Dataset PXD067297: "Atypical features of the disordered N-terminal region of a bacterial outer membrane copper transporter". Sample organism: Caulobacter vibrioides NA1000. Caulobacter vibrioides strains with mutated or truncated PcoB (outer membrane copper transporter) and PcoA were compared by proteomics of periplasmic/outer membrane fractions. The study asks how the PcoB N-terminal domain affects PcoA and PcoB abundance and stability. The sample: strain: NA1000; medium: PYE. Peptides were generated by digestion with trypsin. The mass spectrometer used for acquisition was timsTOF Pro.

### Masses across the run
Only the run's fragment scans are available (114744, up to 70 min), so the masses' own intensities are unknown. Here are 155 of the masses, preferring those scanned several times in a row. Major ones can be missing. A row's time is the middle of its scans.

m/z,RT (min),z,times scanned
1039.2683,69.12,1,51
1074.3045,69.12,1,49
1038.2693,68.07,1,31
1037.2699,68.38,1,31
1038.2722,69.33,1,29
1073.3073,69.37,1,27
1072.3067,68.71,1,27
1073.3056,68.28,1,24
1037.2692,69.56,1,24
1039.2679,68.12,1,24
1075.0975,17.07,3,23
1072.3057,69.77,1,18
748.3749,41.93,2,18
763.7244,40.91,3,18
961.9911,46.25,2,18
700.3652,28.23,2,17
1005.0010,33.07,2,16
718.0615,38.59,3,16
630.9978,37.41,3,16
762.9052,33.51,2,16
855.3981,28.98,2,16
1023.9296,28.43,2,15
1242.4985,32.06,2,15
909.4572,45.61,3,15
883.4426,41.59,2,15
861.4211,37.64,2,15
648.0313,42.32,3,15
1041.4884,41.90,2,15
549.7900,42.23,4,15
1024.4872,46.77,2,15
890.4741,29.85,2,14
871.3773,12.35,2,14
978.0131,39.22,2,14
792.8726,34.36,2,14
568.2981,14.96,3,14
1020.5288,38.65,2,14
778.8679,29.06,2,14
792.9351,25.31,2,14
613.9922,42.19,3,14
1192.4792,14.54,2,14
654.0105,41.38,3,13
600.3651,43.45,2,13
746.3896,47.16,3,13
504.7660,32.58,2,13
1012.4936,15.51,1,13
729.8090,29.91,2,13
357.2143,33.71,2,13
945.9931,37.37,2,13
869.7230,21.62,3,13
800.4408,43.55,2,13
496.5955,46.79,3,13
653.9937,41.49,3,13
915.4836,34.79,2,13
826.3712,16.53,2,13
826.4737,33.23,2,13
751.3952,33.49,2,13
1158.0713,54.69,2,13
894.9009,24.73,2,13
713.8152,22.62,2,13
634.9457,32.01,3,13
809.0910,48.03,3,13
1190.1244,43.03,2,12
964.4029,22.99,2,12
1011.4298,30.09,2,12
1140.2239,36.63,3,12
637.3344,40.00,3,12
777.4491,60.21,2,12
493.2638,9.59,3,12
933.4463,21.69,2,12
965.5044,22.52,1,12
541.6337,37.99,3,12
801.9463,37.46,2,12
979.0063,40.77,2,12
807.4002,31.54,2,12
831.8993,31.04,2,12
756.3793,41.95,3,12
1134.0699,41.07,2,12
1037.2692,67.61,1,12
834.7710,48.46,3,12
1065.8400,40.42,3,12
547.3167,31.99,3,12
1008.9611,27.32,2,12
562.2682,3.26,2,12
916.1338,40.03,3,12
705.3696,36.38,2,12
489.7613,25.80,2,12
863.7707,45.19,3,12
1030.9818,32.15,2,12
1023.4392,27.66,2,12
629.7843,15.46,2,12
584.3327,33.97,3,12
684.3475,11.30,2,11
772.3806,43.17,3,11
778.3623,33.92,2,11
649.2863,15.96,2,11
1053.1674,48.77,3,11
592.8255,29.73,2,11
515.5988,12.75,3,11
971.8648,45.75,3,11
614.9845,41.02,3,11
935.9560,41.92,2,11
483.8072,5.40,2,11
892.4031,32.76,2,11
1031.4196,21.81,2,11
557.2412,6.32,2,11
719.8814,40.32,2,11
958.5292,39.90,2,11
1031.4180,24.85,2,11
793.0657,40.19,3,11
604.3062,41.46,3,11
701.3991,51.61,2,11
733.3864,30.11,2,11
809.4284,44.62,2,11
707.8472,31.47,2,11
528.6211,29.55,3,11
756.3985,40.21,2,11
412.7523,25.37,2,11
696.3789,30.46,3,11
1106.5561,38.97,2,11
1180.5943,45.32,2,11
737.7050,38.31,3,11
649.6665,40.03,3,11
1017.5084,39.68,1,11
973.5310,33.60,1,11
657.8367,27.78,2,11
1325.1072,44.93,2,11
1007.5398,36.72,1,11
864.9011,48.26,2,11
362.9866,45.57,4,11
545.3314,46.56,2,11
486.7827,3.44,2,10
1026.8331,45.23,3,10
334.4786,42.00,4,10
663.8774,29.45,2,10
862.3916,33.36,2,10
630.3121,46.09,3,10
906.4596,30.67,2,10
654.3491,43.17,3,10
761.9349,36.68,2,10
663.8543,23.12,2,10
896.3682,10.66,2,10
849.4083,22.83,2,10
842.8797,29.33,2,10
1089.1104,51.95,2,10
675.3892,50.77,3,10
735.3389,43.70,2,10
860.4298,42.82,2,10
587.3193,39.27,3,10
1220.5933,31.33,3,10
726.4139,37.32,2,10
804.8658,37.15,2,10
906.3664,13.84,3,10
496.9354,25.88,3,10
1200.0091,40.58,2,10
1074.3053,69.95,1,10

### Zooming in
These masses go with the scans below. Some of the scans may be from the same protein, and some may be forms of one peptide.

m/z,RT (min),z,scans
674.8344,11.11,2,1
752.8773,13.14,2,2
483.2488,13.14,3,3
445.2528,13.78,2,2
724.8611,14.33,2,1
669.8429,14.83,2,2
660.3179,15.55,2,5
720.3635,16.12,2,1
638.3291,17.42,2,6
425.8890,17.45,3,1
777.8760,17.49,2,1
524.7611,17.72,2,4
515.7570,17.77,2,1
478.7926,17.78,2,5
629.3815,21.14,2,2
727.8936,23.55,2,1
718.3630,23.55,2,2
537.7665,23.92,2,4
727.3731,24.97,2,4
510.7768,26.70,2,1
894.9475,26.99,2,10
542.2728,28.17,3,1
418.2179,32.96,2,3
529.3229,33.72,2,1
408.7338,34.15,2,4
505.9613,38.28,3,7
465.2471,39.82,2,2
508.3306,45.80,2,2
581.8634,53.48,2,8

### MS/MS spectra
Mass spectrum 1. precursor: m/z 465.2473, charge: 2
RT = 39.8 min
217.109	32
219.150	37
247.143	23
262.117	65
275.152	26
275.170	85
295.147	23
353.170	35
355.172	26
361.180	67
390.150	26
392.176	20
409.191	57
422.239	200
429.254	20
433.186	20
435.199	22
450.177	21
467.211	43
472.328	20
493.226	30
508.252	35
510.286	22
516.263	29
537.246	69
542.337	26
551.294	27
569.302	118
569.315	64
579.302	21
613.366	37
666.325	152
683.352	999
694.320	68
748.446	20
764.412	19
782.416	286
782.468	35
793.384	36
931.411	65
Peptide call: FVNFFGAK [firm]
From: Polyribonucleotide nucleotidyltransferase (pnp, B8GWZ0)
Identified fragments:
mz,ion
683.352,y6
782.416,y7
422.239,y4
666.325,y6-17
569.302,y5
275.170,y3
361.180,b3
262.117,int NF
219.150,a2
508.252,b4
247.143,b2

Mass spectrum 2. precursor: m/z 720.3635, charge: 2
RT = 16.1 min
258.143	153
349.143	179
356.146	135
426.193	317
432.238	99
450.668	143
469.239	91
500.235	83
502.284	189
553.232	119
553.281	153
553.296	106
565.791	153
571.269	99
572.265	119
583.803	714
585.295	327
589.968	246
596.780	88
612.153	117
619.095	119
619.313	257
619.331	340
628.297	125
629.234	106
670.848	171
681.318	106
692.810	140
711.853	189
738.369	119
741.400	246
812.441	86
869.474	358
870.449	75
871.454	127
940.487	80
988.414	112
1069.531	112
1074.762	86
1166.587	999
Peptide call: TTAPEAGAPAAAAGGAR [good]
From: Small ribosomal subunit protein bS18 (rpsR, B8GVN5)
Identified fragments:
mz,ion
1166.587,y14
583.803,y14^2
869.474,y11
619.313,y15^2
741.400,y9
711.853,precursor-17^2
628.297,b7
1069.531,y13
681.318,b8-18
571.269,b6
812.441,y10
500.235,b5
940.487,y12

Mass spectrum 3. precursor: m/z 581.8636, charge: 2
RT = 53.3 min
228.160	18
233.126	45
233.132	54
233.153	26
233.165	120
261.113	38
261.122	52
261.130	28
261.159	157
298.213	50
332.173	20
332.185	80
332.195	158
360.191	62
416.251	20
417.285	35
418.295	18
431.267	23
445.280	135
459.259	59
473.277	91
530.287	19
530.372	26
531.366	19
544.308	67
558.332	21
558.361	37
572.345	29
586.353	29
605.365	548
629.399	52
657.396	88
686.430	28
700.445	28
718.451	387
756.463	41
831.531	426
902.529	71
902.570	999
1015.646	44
Peptide call: FLALLPYVVK [firm]
From: Small ribosomal subunit protein bS18 (rpsR, B8GVN5)
Identified fragments:
mz,ion
902.570,y8
605.365,y5
831.531,y7
718.451,y6
332.195,b3
261.159,b2
445.280,b4
233.165,a2
473.277,int LPYV
360.191,int PYV
459.259,int PYVV
261.122,int PY
298.213,int LAL
233.126,int PY-28
1015.646,y9
558.361,b5
417.285,a4
530.372,a5

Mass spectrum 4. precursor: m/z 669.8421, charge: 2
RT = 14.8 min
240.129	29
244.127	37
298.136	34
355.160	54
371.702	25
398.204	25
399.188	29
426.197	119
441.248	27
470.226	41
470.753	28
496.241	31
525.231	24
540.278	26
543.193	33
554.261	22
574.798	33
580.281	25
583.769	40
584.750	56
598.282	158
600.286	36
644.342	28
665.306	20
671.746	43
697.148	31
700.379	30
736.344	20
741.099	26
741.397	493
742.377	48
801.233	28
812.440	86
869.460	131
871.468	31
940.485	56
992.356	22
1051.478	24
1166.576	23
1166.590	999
Against scan 2, this peptide measures about 101.04 Da lighter. Shared peaks include that scan's y9, y10, y11, y12 and y14. Moved by the same mass: scan 2's b5 to 399.188 (b4 here), b6 to 470.226 (b5 here).
Peptide call: TAPEAGAPAAAAGGAR [good]
From: Small ribosomal subunit protein bS18 (rpsR, B8GVN5)
Identified fragments:
mz,ion
1166.590,y14
741.397,y9
598.282,b7
869.460,y11
426.197,int PEAGA
812.440,y10
940.485,y12
355.160,int PEAG
470.226,b5
574.798,y14-18^2
399.188,b4
470.753,y12^2
644.342,y8
398.204,y10-17^2
580.281,b7-18

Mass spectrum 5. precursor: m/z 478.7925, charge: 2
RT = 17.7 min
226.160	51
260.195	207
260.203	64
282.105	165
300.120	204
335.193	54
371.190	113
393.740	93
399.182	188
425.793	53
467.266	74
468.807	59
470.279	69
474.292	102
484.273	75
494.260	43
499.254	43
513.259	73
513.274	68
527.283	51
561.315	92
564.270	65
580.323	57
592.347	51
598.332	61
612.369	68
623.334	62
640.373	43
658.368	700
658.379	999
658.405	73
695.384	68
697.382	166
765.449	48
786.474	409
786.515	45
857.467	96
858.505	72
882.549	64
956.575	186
Peptide call: VAKPSDVLK [firm]
From: Polyribonucleotide nucleotidyltransferase (pnp, B8GWZ0)
Identified fragments:
mz,ion
658.379,y6
786.474,y7
260.195,y2
300.120,int PSD
956.575,precursor
697.382,b7
282.105,int PSD-18
474.292,y4
393.740,y7^2
561.315,y5
470.279,precursor-17^2
640.373,y6-18

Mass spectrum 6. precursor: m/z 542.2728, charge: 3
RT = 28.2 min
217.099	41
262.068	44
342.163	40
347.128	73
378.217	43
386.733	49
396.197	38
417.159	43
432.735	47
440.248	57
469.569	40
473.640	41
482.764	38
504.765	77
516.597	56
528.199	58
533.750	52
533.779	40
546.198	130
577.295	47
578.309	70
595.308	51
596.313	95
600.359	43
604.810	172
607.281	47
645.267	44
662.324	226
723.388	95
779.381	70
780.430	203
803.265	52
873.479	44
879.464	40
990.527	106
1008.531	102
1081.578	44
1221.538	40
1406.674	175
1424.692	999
Peptide call: SITDEAEVGKIYDGK [firm]
From: Polyribonucleotide nucleotidyltransferase (pnp, B8GWZ0)
Identified fragments:
mz,ion
1424.692,y13
662.324,y12^2
780.430,y7
1406.674,y13-18
604.810,y11^2
990.527,y9-18
1008.531,y9
504.765,y9^2
440.248,y8^2
595.308,y5
577.295,y5-18
417.159,int TDEA

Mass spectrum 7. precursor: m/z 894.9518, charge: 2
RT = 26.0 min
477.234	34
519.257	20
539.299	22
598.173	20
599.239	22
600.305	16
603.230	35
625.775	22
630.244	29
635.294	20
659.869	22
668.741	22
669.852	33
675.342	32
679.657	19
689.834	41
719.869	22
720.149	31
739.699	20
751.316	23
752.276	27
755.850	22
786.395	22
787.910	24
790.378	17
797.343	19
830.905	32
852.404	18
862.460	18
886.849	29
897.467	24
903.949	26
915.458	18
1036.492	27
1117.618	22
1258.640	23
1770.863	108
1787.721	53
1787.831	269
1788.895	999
Peptide call: VDINDDGVVKVSASDGAK [good]
From: Polyribonucleotide nucleotidyltransferase (pnp, B8GWZ0)
Identified fragments:
mz,ion
1788.895,precursor
477.234,y5
787.910,y16^2
786.395,b16^2
1117.618,y12
519.257,b10-18^2
635.294,y7
862.460,y9

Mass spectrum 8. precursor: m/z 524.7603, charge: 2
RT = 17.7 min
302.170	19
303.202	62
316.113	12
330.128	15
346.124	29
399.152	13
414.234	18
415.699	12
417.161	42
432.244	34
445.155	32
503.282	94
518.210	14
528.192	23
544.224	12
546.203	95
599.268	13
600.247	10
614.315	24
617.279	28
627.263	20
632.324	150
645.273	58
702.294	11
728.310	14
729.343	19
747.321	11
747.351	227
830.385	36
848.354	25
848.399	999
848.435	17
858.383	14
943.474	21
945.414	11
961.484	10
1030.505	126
Peptide call: SITDEAEVGK [firm]
From: Polyribonucleotide nucleotidyltransferase (pnp, B8GWZ0)
Identified fragments:
mz,ion
848.399,y8
747.351,y7
632.324,y6
503.282,y5
303.202,y3
417.161,int TDEA
830.385,y8-18
432.244,y4
445.155,int DEAE
346.124,int TDE
617.279,b6
614.315,y6-18
943.474,y9-18
302.170,b3
729.343,y7-18
414.234,y4-18
330.128,int EAE
728.310,b7-18
599.268,b6-18
316.113,int DEA
415.699,y8-18^2
961.484,y9

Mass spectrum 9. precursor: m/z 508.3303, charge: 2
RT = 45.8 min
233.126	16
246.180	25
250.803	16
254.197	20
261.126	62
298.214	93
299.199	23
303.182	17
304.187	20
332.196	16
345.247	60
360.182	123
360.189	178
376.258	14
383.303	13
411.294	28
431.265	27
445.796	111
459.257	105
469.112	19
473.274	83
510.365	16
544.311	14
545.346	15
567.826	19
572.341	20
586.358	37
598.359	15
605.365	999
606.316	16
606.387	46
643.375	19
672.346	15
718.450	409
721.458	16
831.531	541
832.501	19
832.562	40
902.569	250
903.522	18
Compared with scan 3, the neutral mass is about 147.07 Da lighter. Shared peaks include scan 3's y5, y6, y7 and y8. Moved by the same mass: that scan's b4 to 298.214 (b3 here), b5 to 411.294 (b4 here).
Peptide call: LALLPYVVK [firm]
From: Small ribosomal subunit protein bS18 (rpsR, B8GVN5)
Identified fragments:
mz,ion
605.365,y5
831.531,y7
718.450,y6
902.569,y8
360.189,int PYV
459.257,int PYVV
298.214,b3
473.274,int LPYV
345.247,y3
411.294,b4
246.180,y2
303.182,y5^2
383.303,a4

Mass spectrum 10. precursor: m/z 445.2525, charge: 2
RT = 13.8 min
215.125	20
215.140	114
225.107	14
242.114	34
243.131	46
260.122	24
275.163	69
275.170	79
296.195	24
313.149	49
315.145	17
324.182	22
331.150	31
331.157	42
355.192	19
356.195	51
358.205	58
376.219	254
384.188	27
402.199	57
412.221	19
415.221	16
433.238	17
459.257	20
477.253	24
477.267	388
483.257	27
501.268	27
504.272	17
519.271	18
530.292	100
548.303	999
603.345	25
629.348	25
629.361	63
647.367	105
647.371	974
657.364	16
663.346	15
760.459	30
Peptide call: EIVATTGAK [firm]
From: Polyribonucleotide nucleotidyltransferase (pnp, B8GWZ0)
Identified fragments:
mz,ion
548.303,y6
647.371,y7
477.267,y5
376.219,y4
215.140,a2
530.292,y6-18
275.170,y3
629.361,y7-18
358.205,y4-18
243.131,b2
242.114,int TTG-18
760.459,y8
260.122,int TTG
459.257,y5-18

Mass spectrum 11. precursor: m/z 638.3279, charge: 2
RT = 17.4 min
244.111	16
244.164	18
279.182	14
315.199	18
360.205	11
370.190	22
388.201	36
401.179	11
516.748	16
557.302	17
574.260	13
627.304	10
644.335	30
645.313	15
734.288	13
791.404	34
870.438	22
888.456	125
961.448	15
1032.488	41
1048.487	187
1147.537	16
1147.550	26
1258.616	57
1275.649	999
Peptide call: KVC(cam)PFSGANAPK [firm]
From: Small ribosomal subunit protein bS18 (rpsR, B8GVN5)
Identified fragments:
mz,ion
1275.649,precursor
1048.487,y10
888.456,y9
1032.488,b10
388.201,b3
791.404,y8
644.335,y7
1147.550,y11
870.438,y9-18
370.190,b3-18
315.199,y3
244.164,y2
557.302,y6
516.748,b10^2
961.448,b9
574.260,int PFSGAN
360.205,a3
627.304,y7-17

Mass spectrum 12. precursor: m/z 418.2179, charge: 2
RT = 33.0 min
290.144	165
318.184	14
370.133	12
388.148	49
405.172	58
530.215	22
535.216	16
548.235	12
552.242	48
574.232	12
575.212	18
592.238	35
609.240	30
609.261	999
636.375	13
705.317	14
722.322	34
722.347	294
Peptide call: LLGFDDR [firm]
From: Polyribonucleotide nucleotidyltransferase (pnp, B8GWZ0)
Identified fragments:
mz,ion
609.261,y5
722.347,y6
290.144,y2
405.172,y3
388.148,y3-17
552.242,y4
592.238,y5-17
535.216,y4-17
705.317,y6-17

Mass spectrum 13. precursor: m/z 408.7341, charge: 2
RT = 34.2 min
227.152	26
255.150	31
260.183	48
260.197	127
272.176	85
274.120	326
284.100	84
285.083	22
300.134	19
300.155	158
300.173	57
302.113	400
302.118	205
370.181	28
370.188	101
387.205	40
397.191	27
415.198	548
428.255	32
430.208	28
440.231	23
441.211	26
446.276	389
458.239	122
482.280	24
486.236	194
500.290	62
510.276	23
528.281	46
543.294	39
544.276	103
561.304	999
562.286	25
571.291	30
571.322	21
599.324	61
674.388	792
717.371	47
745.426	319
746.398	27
Peptide call: AAIDWIK [firm]
From: Polyribonucleotide nucleotidyltransferase (pnp, B8GWZ0)
Identified fragments:
mz,ion
561.304,y4
674.388,y5
415.198,int IDW
302.113,int DW
446.276,y3
274.120,int DW-28
745.426,y6
486.236,int AIDW
300.155,int AID
260.197,y2
544.276,y4-17
272.176,int WI-28
300.173,int WI
528.281,int IDWI
543.294,y4-18

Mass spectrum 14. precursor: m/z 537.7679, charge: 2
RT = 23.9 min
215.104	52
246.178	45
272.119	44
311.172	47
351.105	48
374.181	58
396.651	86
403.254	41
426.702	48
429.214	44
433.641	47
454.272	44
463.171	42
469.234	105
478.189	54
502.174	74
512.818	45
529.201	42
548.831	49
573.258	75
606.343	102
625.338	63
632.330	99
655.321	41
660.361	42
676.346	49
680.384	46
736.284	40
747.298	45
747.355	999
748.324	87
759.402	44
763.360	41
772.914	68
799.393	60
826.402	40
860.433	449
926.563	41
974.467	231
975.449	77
Peptide call: VDIN(deam)DDGVVK [good]
From: Polyribonucleotide nucleotidyltransferase (pnp, B8GWZ0)
Identified fragments:
mz,ion
747.355,y7
860.433,y8
632.330,y6
975.449,y9
374.181,y7^2
215.104,b2
246.178,y2

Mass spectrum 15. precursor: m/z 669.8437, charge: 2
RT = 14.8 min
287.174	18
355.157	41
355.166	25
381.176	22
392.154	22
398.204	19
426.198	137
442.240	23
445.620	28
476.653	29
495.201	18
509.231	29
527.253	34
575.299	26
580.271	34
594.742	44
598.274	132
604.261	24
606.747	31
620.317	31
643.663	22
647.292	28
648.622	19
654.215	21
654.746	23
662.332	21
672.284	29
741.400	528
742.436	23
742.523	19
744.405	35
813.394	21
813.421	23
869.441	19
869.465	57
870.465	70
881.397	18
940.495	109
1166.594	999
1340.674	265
Same precursor as scan 4 and at about the same time. Recurring here: that scan's b7, y9, y11, y12 and y14.
Peptide call: TAPEAGAPAAAAGGAR [good]
From: Small ribosomal subunit protein bS18 (rpsR, B8GVN5)
Identified fragments:
mz,ion
1166.594,y14
741.400,y9
426.198,int PEAGA
598.274,b7
940.495,y12
869.465,y11
527.253,b6
580.271,b7-18
509.231,b6-18
381.176,b4-18
398.204,y10-17^2

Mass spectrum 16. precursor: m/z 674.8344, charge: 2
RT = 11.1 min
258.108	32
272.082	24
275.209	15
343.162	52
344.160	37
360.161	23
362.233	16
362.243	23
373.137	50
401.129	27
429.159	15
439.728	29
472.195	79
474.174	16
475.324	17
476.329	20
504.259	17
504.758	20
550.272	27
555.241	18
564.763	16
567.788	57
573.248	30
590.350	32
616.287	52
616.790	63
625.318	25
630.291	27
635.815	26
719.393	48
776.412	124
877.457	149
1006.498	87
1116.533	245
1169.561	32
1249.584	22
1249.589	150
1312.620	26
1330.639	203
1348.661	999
Peptide call: VDQETGEDLSKK [firm]
From: Polyribonucleotide nucleotidyltransferase (pnp, B8GWZ0)
Identified fragments:
mz,ion
1348.661,precursor
1116.533,y10-18
1249.589,y11
877.457,y8
776.412,y7
1006.498,y9
472.195,b4
616.790,y11-17^2
567.788,y10^2
343.162,b3
616.287,y11-18^2
373.137,int DQE
719.393,y6
590.350,y5
258.108,int QE
573.248,b5
362.243,y3
555.241,b5-18
475.324,y4
275.209,y2

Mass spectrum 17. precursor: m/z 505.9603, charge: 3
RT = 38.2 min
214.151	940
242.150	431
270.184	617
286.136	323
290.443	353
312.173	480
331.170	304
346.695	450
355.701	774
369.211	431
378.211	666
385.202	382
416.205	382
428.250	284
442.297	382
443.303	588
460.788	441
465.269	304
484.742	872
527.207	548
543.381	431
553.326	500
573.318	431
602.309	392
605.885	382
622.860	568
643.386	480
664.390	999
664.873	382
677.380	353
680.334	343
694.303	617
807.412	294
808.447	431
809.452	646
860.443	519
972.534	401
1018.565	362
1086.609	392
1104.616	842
Peptide call: no reliable match

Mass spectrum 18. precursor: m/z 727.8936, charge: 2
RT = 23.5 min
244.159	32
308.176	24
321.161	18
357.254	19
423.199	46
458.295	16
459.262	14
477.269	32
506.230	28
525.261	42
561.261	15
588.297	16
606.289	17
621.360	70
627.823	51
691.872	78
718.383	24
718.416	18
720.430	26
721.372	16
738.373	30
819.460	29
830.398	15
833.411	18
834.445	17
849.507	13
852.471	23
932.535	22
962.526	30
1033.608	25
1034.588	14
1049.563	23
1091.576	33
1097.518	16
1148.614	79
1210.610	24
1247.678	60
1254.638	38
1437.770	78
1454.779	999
Peptide call: no confident match
Part of the spectrum fits: AKYENQVYTLPK (2+), giving y4 458.295, b5 606.289, y5 621.360, y6 720.430, b7 833.411, y8 962.526, y9 1091.576, b10 1210.610, y10 1254.638

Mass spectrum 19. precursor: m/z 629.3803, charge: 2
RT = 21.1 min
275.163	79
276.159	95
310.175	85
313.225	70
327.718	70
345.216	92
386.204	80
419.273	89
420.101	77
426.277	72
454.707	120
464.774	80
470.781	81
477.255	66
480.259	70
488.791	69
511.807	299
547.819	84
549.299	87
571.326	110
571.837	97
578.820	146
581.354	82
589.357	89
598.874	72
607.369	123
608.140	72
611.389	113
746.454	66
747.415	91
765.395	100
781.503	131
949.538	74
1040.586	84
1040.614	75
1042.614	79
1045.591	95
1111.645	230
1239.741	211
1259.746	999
Peptide call: VIREIVATTGAK [good]
From: Polyribonucleotide nucleotidyltransferase (pnp, B8GWZ0)
Identified fragments:
mz,ion
511.807,b10-18^2
1111.645,b11
781.503,b7
611.389,b5
571.326,y11-17^2
1045.591,y10
547.819,b11-17^2
1040.614,b10

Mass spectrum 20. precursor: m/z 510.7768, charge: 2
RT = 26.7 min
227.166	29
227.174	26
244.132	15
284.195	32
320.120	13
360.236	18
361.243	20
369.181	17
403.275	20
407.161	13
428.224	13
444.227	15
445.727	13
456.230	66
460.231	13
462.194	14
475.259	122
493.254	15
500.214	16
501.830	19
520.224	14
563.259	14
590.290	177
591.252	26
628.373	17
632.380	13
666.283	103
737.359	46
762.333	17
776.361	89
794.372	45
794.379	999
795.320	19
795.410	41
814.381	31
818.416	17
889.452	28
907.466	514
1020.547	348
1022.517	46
Compared with scan 12, this peptide measures about 185.12 Da heavier. Moved by the same mass: scan 12's y2 to 475.259 (y4 here), y3 to 590.290 (y5 here), y4 to 737.359 (y6 here), y5 to 794.379 (y7 here), y6 to 907.466 (y8 here).
Peptide call: LLGFDDRGK [firm]
From: Polyribonucleotide nucleotidyltransferase (pnp, B8GWZ0)
Identified fragments:
mz,ion
794.379,y7
907.466,y8
1020.547,precursor
590.290,y5
475.259,y4
776.361,y7-18
737.359,y6
284.195,b3
889.452,y8-18
227.174,b2
360.236,y3
369.181,y6^2
445.727,y8-17^2

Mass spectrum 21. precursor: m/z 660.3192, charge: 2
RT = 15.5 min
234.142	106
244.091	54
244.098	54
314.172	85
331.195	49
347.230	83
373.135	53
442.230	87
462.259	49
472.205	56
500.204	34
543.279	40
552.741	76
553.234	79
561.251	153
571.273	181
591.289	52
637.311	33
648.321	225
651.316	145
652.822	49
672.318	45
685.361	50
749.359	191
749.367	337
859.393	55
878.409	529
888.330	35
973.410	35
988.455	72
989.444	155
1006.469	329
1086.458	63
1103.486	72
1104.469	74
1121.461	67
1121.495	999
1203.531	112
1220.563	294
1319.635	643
Peptide call: VVDQETGEDLSK [firm]
From: Polyribonucleotide nucleotidyltransferase (pnp, B8GWZ0)
Identified fragments:
mz,ion
1121.495,y10
1319.635,precursor
878.409,y8
749.367,y7
1006.469,y9
1220.563,y11
648.321,y6
571.273,b5
989.444,y9-17
561.251,y10^2
651.316,precursor-18^2
1203.531,y11-17
234.142,y2
442.230,b4
314.172,b3
347.230,y3
552.741,y10-17^2
1104.469,y10-17
1103.486,y10-18
988.455,y9-18
472.205,int VDQE
244.091,int DQ
373.135,int DQE
462.259,y4
672.318,b6
543.279,a5
973.410,b9

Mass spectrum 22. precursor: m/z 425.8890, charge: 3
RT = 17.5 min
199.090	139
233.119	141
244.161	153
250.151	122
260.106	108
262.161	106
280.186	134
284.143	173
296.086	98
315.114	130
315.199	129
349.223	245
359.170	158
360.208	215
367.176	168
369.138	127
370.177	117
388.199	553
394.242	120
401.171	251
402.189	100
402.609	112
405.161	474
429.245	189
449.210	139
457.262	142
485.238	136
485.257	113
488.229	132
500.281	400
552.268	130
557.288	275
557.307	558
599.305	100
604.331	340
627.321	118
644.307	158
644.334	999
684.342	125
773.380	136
Same neutral mass as scan 11, in a different charge state and at about the same time. Recurring here: scan 11's b3, y2, y3, y6 and y7.
Peptide call: KVC(cam)PFSGANAPK [firm]
From: Small ribosomal subunit protein bS18 (rpsR, B8GVN5)
Identified fragments:
mz,ion
644.334,y7
557.307,y6
388.199,b3
405.161,int C(cam)PF
500.281,y5
360.208,a3
429.245,y4
244.161,y2
773.380,y8-18
315.199,y3
627.321,y7-17
485.257,b4
260.106,int VC(cam)

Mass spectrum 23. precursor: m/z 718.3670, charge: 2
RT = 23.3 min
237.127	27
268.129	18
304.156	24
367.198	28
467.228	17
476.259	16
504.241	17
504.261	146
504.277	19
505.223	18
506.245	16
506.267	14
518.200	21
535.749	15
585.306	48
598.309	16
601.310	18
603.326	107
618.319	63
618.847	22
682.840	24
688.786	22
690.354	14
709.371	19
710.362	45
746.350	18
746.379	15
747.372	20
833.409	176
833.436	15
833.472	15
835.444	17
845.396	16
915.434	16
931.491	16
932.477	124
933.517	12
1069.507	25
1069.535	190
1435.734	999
Peptide call: D(-h2o)GLVHVSQISNER [good]
From: Polyribonucleotide nucleotidyltransferase (pnp, B8GWZ0)
Identified fragments:
mz,ion
1435.734,precursor
1069.535,y9
833.409,y7
504.261,b5
932.477,y8
603.326,b6
618.319,y5
585.306,b6-18
367.198,b4
304.156,y2
709.371,precursor-18^2
268.129,b3
476.259,a5
931.491,b9
746.379,y6
690.354,b7

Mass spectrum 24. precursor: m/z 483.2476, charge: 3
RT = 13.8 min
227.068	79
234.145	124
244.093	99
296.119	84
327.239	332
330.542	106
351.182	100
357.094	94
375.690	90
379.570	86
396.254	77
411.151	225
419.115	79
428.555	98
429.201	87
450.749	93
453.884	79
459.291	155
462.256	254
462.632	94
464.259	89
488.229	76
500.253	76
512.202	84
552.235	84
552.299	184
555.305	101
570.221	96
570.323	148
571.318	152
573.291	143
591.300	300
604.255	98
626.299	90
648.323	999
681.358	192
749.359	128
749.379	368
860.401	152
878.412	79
Against scan 21, this peptide measures about 128.10 Da heavier. Recurring here: that scan's y2, y4, y6, y7 and y8. Moved by the same mass: scan 21's b4 to 570.323 (b5 here).
Peptide call: KVVDQETGEDLSK [firm]
From: Polyribonucleotide nucleotidyltransferase (pnp, B8GWZ0)
Identified fragments:
mz,ion
648.323,y6
327.239,b3
591.300,y5
462.256,y4
681.358,b6-18
860.401,y8-18
570.323,b5
573.291,y5-18
749.359,y7
234.145,y2
244.093,int DQ
878.412,y8

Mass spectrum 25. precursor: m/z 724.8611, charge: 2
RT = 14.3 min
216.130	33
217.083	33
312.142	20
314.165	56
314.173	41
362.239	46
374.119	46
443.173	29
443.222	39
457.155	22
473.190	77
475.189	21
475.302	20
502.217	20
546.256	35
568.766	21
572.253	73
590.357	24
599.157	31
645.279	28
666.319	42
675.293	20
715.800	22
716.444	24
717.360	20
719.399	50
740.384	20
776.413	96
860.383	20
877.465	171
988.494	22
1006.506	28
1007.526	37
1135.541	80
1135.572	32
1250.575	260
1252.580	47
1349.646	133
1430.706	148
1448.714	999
Relative to scan 16, the neutral mass is about 100.05 Da heavier. Shared peaks include that scan's y3, y5, y6, y7, y8 and y9. Moved by the same mass: scan 16's b3 to 443.222 (b4 here), b4 to 572.253 (b5 here), y11 to 1349.646 (y12 here).
Peptide call: VVDQ(deam)ETGEDLSKK [firm]
From: Polyribonucleotide nucleotidyltransferase (pnp, B8GWZ0)
Identified fragments:
mz,ion
1448.714,precursor
1250.575,y11
877.465,y8
1349.646,y12
776.413,y7
1135.541,y10
473.190,int VDQ(deam)E
572.253,b5
719.399,y6
362.239,y3
374.119,int DQ(deam)E
666.319,y12-18^2
314.173,b3
443.222,b4
1006.506,y9
590.357,y5
988.494,y9-18

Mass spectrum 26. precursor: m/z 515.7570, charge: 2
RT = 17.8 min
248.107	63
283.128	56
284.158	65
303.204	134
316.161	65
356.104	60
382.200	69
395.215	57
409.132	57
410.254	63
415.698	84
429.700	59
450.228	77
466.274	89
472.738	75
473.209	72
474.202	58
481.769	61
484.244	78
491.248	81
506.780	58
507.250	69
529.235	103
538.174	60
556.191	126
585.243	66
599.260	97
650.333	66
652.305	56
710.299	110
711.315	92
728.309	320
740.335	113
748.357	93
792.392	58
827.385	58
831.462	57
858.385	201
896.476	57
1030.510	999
Peptide call: not identified

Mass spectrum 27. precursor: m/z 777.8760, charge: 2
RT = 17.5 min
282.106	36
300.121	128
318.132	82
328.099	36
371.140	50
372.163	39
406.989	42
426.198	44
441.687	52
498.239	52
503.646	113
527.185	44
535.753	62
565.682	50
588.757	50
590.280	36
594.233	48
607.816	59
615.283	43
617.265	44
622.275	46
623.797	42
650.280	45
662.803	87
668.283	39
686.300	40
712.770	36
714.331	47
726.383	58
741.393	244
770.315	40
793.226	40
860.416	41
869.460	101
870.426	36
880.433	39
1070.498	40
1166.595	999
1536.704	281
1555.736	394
Against scan 2, the neutral mass is about 115.02 Da heavier. The peaks in common include that scan's y9, y11 and y14. Shifted by that mass: scan 2's b6 to 686.300 (b7 here).
Peptide call: DTTAPEAGAPAAAAGGAR [tentative]
From: Small ribosomal subunit protein bS18 (rpsR, B8GVN5), if the peptide is right
Identified fragments:
mz,ion
1166.595,y14
741.393,y9
300.121,b3-18
869.460,y11
318.132,b3
426.198,int PEAGA
686.300,b7
668.283,b7-18

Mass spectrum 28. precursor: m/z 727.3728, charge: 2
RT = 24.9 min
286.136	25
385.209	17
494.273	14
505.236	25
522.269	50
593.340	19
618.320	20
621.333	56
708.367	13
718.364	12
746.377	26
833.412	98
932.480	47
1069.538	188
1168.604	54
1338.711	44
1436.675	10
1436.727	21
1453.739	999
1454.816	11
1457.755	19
Against scan 23, this peptide measures about 18.01 Da heavier. Recurring here: scan 23's y5, y6, y7, y8 and y9. Moved by the same mass: that scan's b3 to 286.136, b4 to 385.209, b5 to 522.269, b6 to 621.333, b7 to 708.367.
Peptide call: DGLVHVSQISNER [firm]
From: Polyribonucleotide nucleotidyltransferase (pnp, B8GWZ0)
Identified fragments:
mz,ion
1453.739,precursor
1069.538,y9
833.412,y7
621.333,b6
1168.604,y10
522.269,b5
932.480,y8
1338.711,y12
746.377,y6
505.236,y4
286.136,b3
618.320,y5
593.340,a6
385.209,b4
494.273,a5
708.367,b7
718.364,precursor-18^2

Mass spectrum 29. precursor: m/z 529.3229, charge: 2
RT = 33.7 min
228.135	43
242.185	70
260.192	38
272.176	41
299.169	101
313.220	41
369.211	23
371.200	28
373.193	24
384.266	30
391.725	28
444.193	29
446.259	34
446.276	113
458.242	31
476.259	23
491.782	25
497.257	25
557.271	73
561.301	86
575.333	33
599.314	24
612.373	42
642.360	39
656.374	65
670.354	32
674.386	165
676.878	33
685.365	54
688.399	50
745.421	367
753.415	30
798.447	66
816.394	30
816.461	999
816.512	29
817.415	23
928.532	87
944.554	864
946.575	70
Against scan 13, this peptide measures about 241.18 Da heavier. Recurring here: scan 13's y3, y4, y5 and y6.
Peptide call: IKAAIDWIK [firm]
From: Polyribonucleotide nucleotidyltransferase (pnp, B8GWZ0)
Identified fragments:
mz,ion
816.461,y7
944.554,y8
745.421,y6
674.386,y5
446.276,y3
561.301,y4
242.185,b2
798.447,b7
656.374,y5-18
612.373,b6
313.220,b3

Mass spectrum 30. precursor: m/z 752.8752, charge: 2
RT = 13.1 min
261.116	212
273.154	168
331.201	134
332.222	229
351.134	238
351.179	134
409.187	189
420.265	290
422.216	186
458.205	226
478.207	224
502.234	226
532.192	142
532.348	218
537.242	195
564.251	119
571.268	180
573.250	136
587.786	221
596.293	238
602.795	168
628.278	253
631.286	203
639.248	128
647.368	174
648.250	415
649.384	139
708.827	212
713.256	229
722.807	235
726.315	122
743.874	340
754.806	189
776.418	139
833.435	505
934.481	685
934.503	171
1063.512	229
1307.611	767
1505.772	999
Compared with scan 21, the neutral mass is about 185.11 Da heavier. The peaks in common include scan 21's b5. Shifted by that mass: that scan's y3 to 532.348 (y4 here), y4 to 647.368 (y5 here), y6 to 833.435 (y7 here), y7 to 934.481 (y8 here), y8 to 1063.512 (y9 here).
Peptide call: VVDQETGEDLSK(cam)K [fair] or VVDQETGEDLSKK(cam) [speculative]
The doubt is over which residue is modified.
From: Polyribonucleotide nucleotidyltransferase (pnp, B8GWZ0), if the peptide is right
Identified fragments (best match):
mz,ion
934.481,y8
833.435,y7
743.874,precursor-18^2
596.293,y10^2
1063.512,y9
587.786,y10-17^2
532.348,y4
571.268,b5
647.368,y5
776.418,y6

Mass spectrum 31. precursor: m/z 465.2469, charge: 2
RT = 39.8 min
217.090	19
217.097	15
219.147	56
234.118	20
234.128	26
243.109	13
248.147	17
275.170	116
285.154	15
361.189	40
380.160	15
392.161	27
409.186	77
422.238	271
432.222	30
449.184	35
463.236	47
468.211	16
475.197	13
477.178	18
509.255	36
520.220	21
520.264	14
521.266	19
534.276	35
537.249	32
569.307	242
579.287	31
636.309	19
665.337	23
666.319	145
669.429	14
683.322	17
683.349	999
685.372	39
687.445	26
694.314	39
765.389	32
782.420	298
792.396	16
Same precursor as scan 1 and at about the same time. Recurring here: that scan's b3, y3, y4, y5, y6 and y7.
Peptide call: FVNFFGAK [firm]
From: Polyribonucleotide nucleotidyltransferase (pnp, B8GWZ0)
Identified fragments:
mz,ion
683.349,y6
782.420,y7
422.238,y4
569.307,y5
666.319,y6-17
275.170,y3
409.186,int NFF
219.147,a2
361.189,b3
765.389,y7-17
285.154,y5^2

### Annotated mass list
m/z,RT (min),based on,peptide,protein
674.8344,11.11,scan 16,VDQETGEDLSKK,pnp
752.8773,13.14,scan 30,VVDQETGEDLSK(cam)K (uncertain),"pnp, if the peptide is right"
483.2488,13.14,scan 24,KVVDQETGEDLSK,pnp
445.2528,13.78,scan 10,EIVATTGAK,pnp
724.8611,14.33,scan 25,VVDQ(deam)ETGEDLSKK,pnp
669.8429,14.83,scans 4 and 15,TAPEAGAPAAAAGGAR,rpsR
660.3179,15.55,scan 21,VVDQETGEDLSK,pnp
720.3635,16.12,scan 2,TTAPEAGAPAAAAGGAR,rpsR
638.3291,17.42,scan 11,KVC(cam)PFSGANAPK,rpsR
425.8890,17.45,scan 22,KVC(cam)PFSGANAPK,rpsR
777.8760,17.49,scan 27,DTTAPEAGAPAAAAGGAR (uncertain),"rpsR, if the peptide is right"
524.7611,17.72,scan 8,SITDEAEVGK,pnp
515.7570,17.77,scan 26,unknown,-
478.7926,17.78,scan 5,VAKPSDVLK,pnp
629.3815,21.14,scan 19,VIREIVATTGAK,pnp
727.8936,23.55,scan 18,unknown,-
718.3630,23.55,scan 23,D(-h2o)GLVHVSQISNER,pnp
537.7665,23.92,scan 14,VDIN(deam)DDGVVK,pnp
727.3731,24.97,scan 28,DGLVHVSQISNER,pnp
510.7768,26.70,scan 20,LLGFDDRGK,pnp
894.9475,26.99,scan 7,VDINDDGVVKVSASDGAK,pnp
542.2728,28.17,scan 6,SITDEAEVGKIYDGK,pnp
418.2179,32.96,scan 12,LLGFDDR,pnp
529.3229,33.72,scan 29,IKAAIDWIK,pnp
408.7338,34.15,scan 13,AAIDWIK,pnp
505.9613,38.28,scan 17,unknown,-
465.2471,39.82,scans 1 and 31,FVNFFGAK,pnp
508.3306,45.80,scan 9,LALLPYVVK,rpsR
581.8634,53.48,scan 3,FLALLPYVVK,rpsR

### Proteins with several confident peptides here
- Scans 1, 5, 6, 7, 8, 10, 12, 13, 14, 16, 19, 20, 21, 23, 24, 25, 28, 29 and 31: 17 peptides of Polyribonucleotide nucleotidyltransferase (pnp, B8GWZ0). These scans cover residues 577-630, 640-669, 678-686 and 692-705 of its 712 residues. Scan 30 may belong here too.
- Scans 2, 3, 4, 9, 11, 15 and 22: 5 peptides of Small ribosomal subunit protein bS18 (rpsR, B8GVN5). These scans cover residues 4-20, 28-39 and 83-92 of its 92 residues. Scan 27 may belong here too.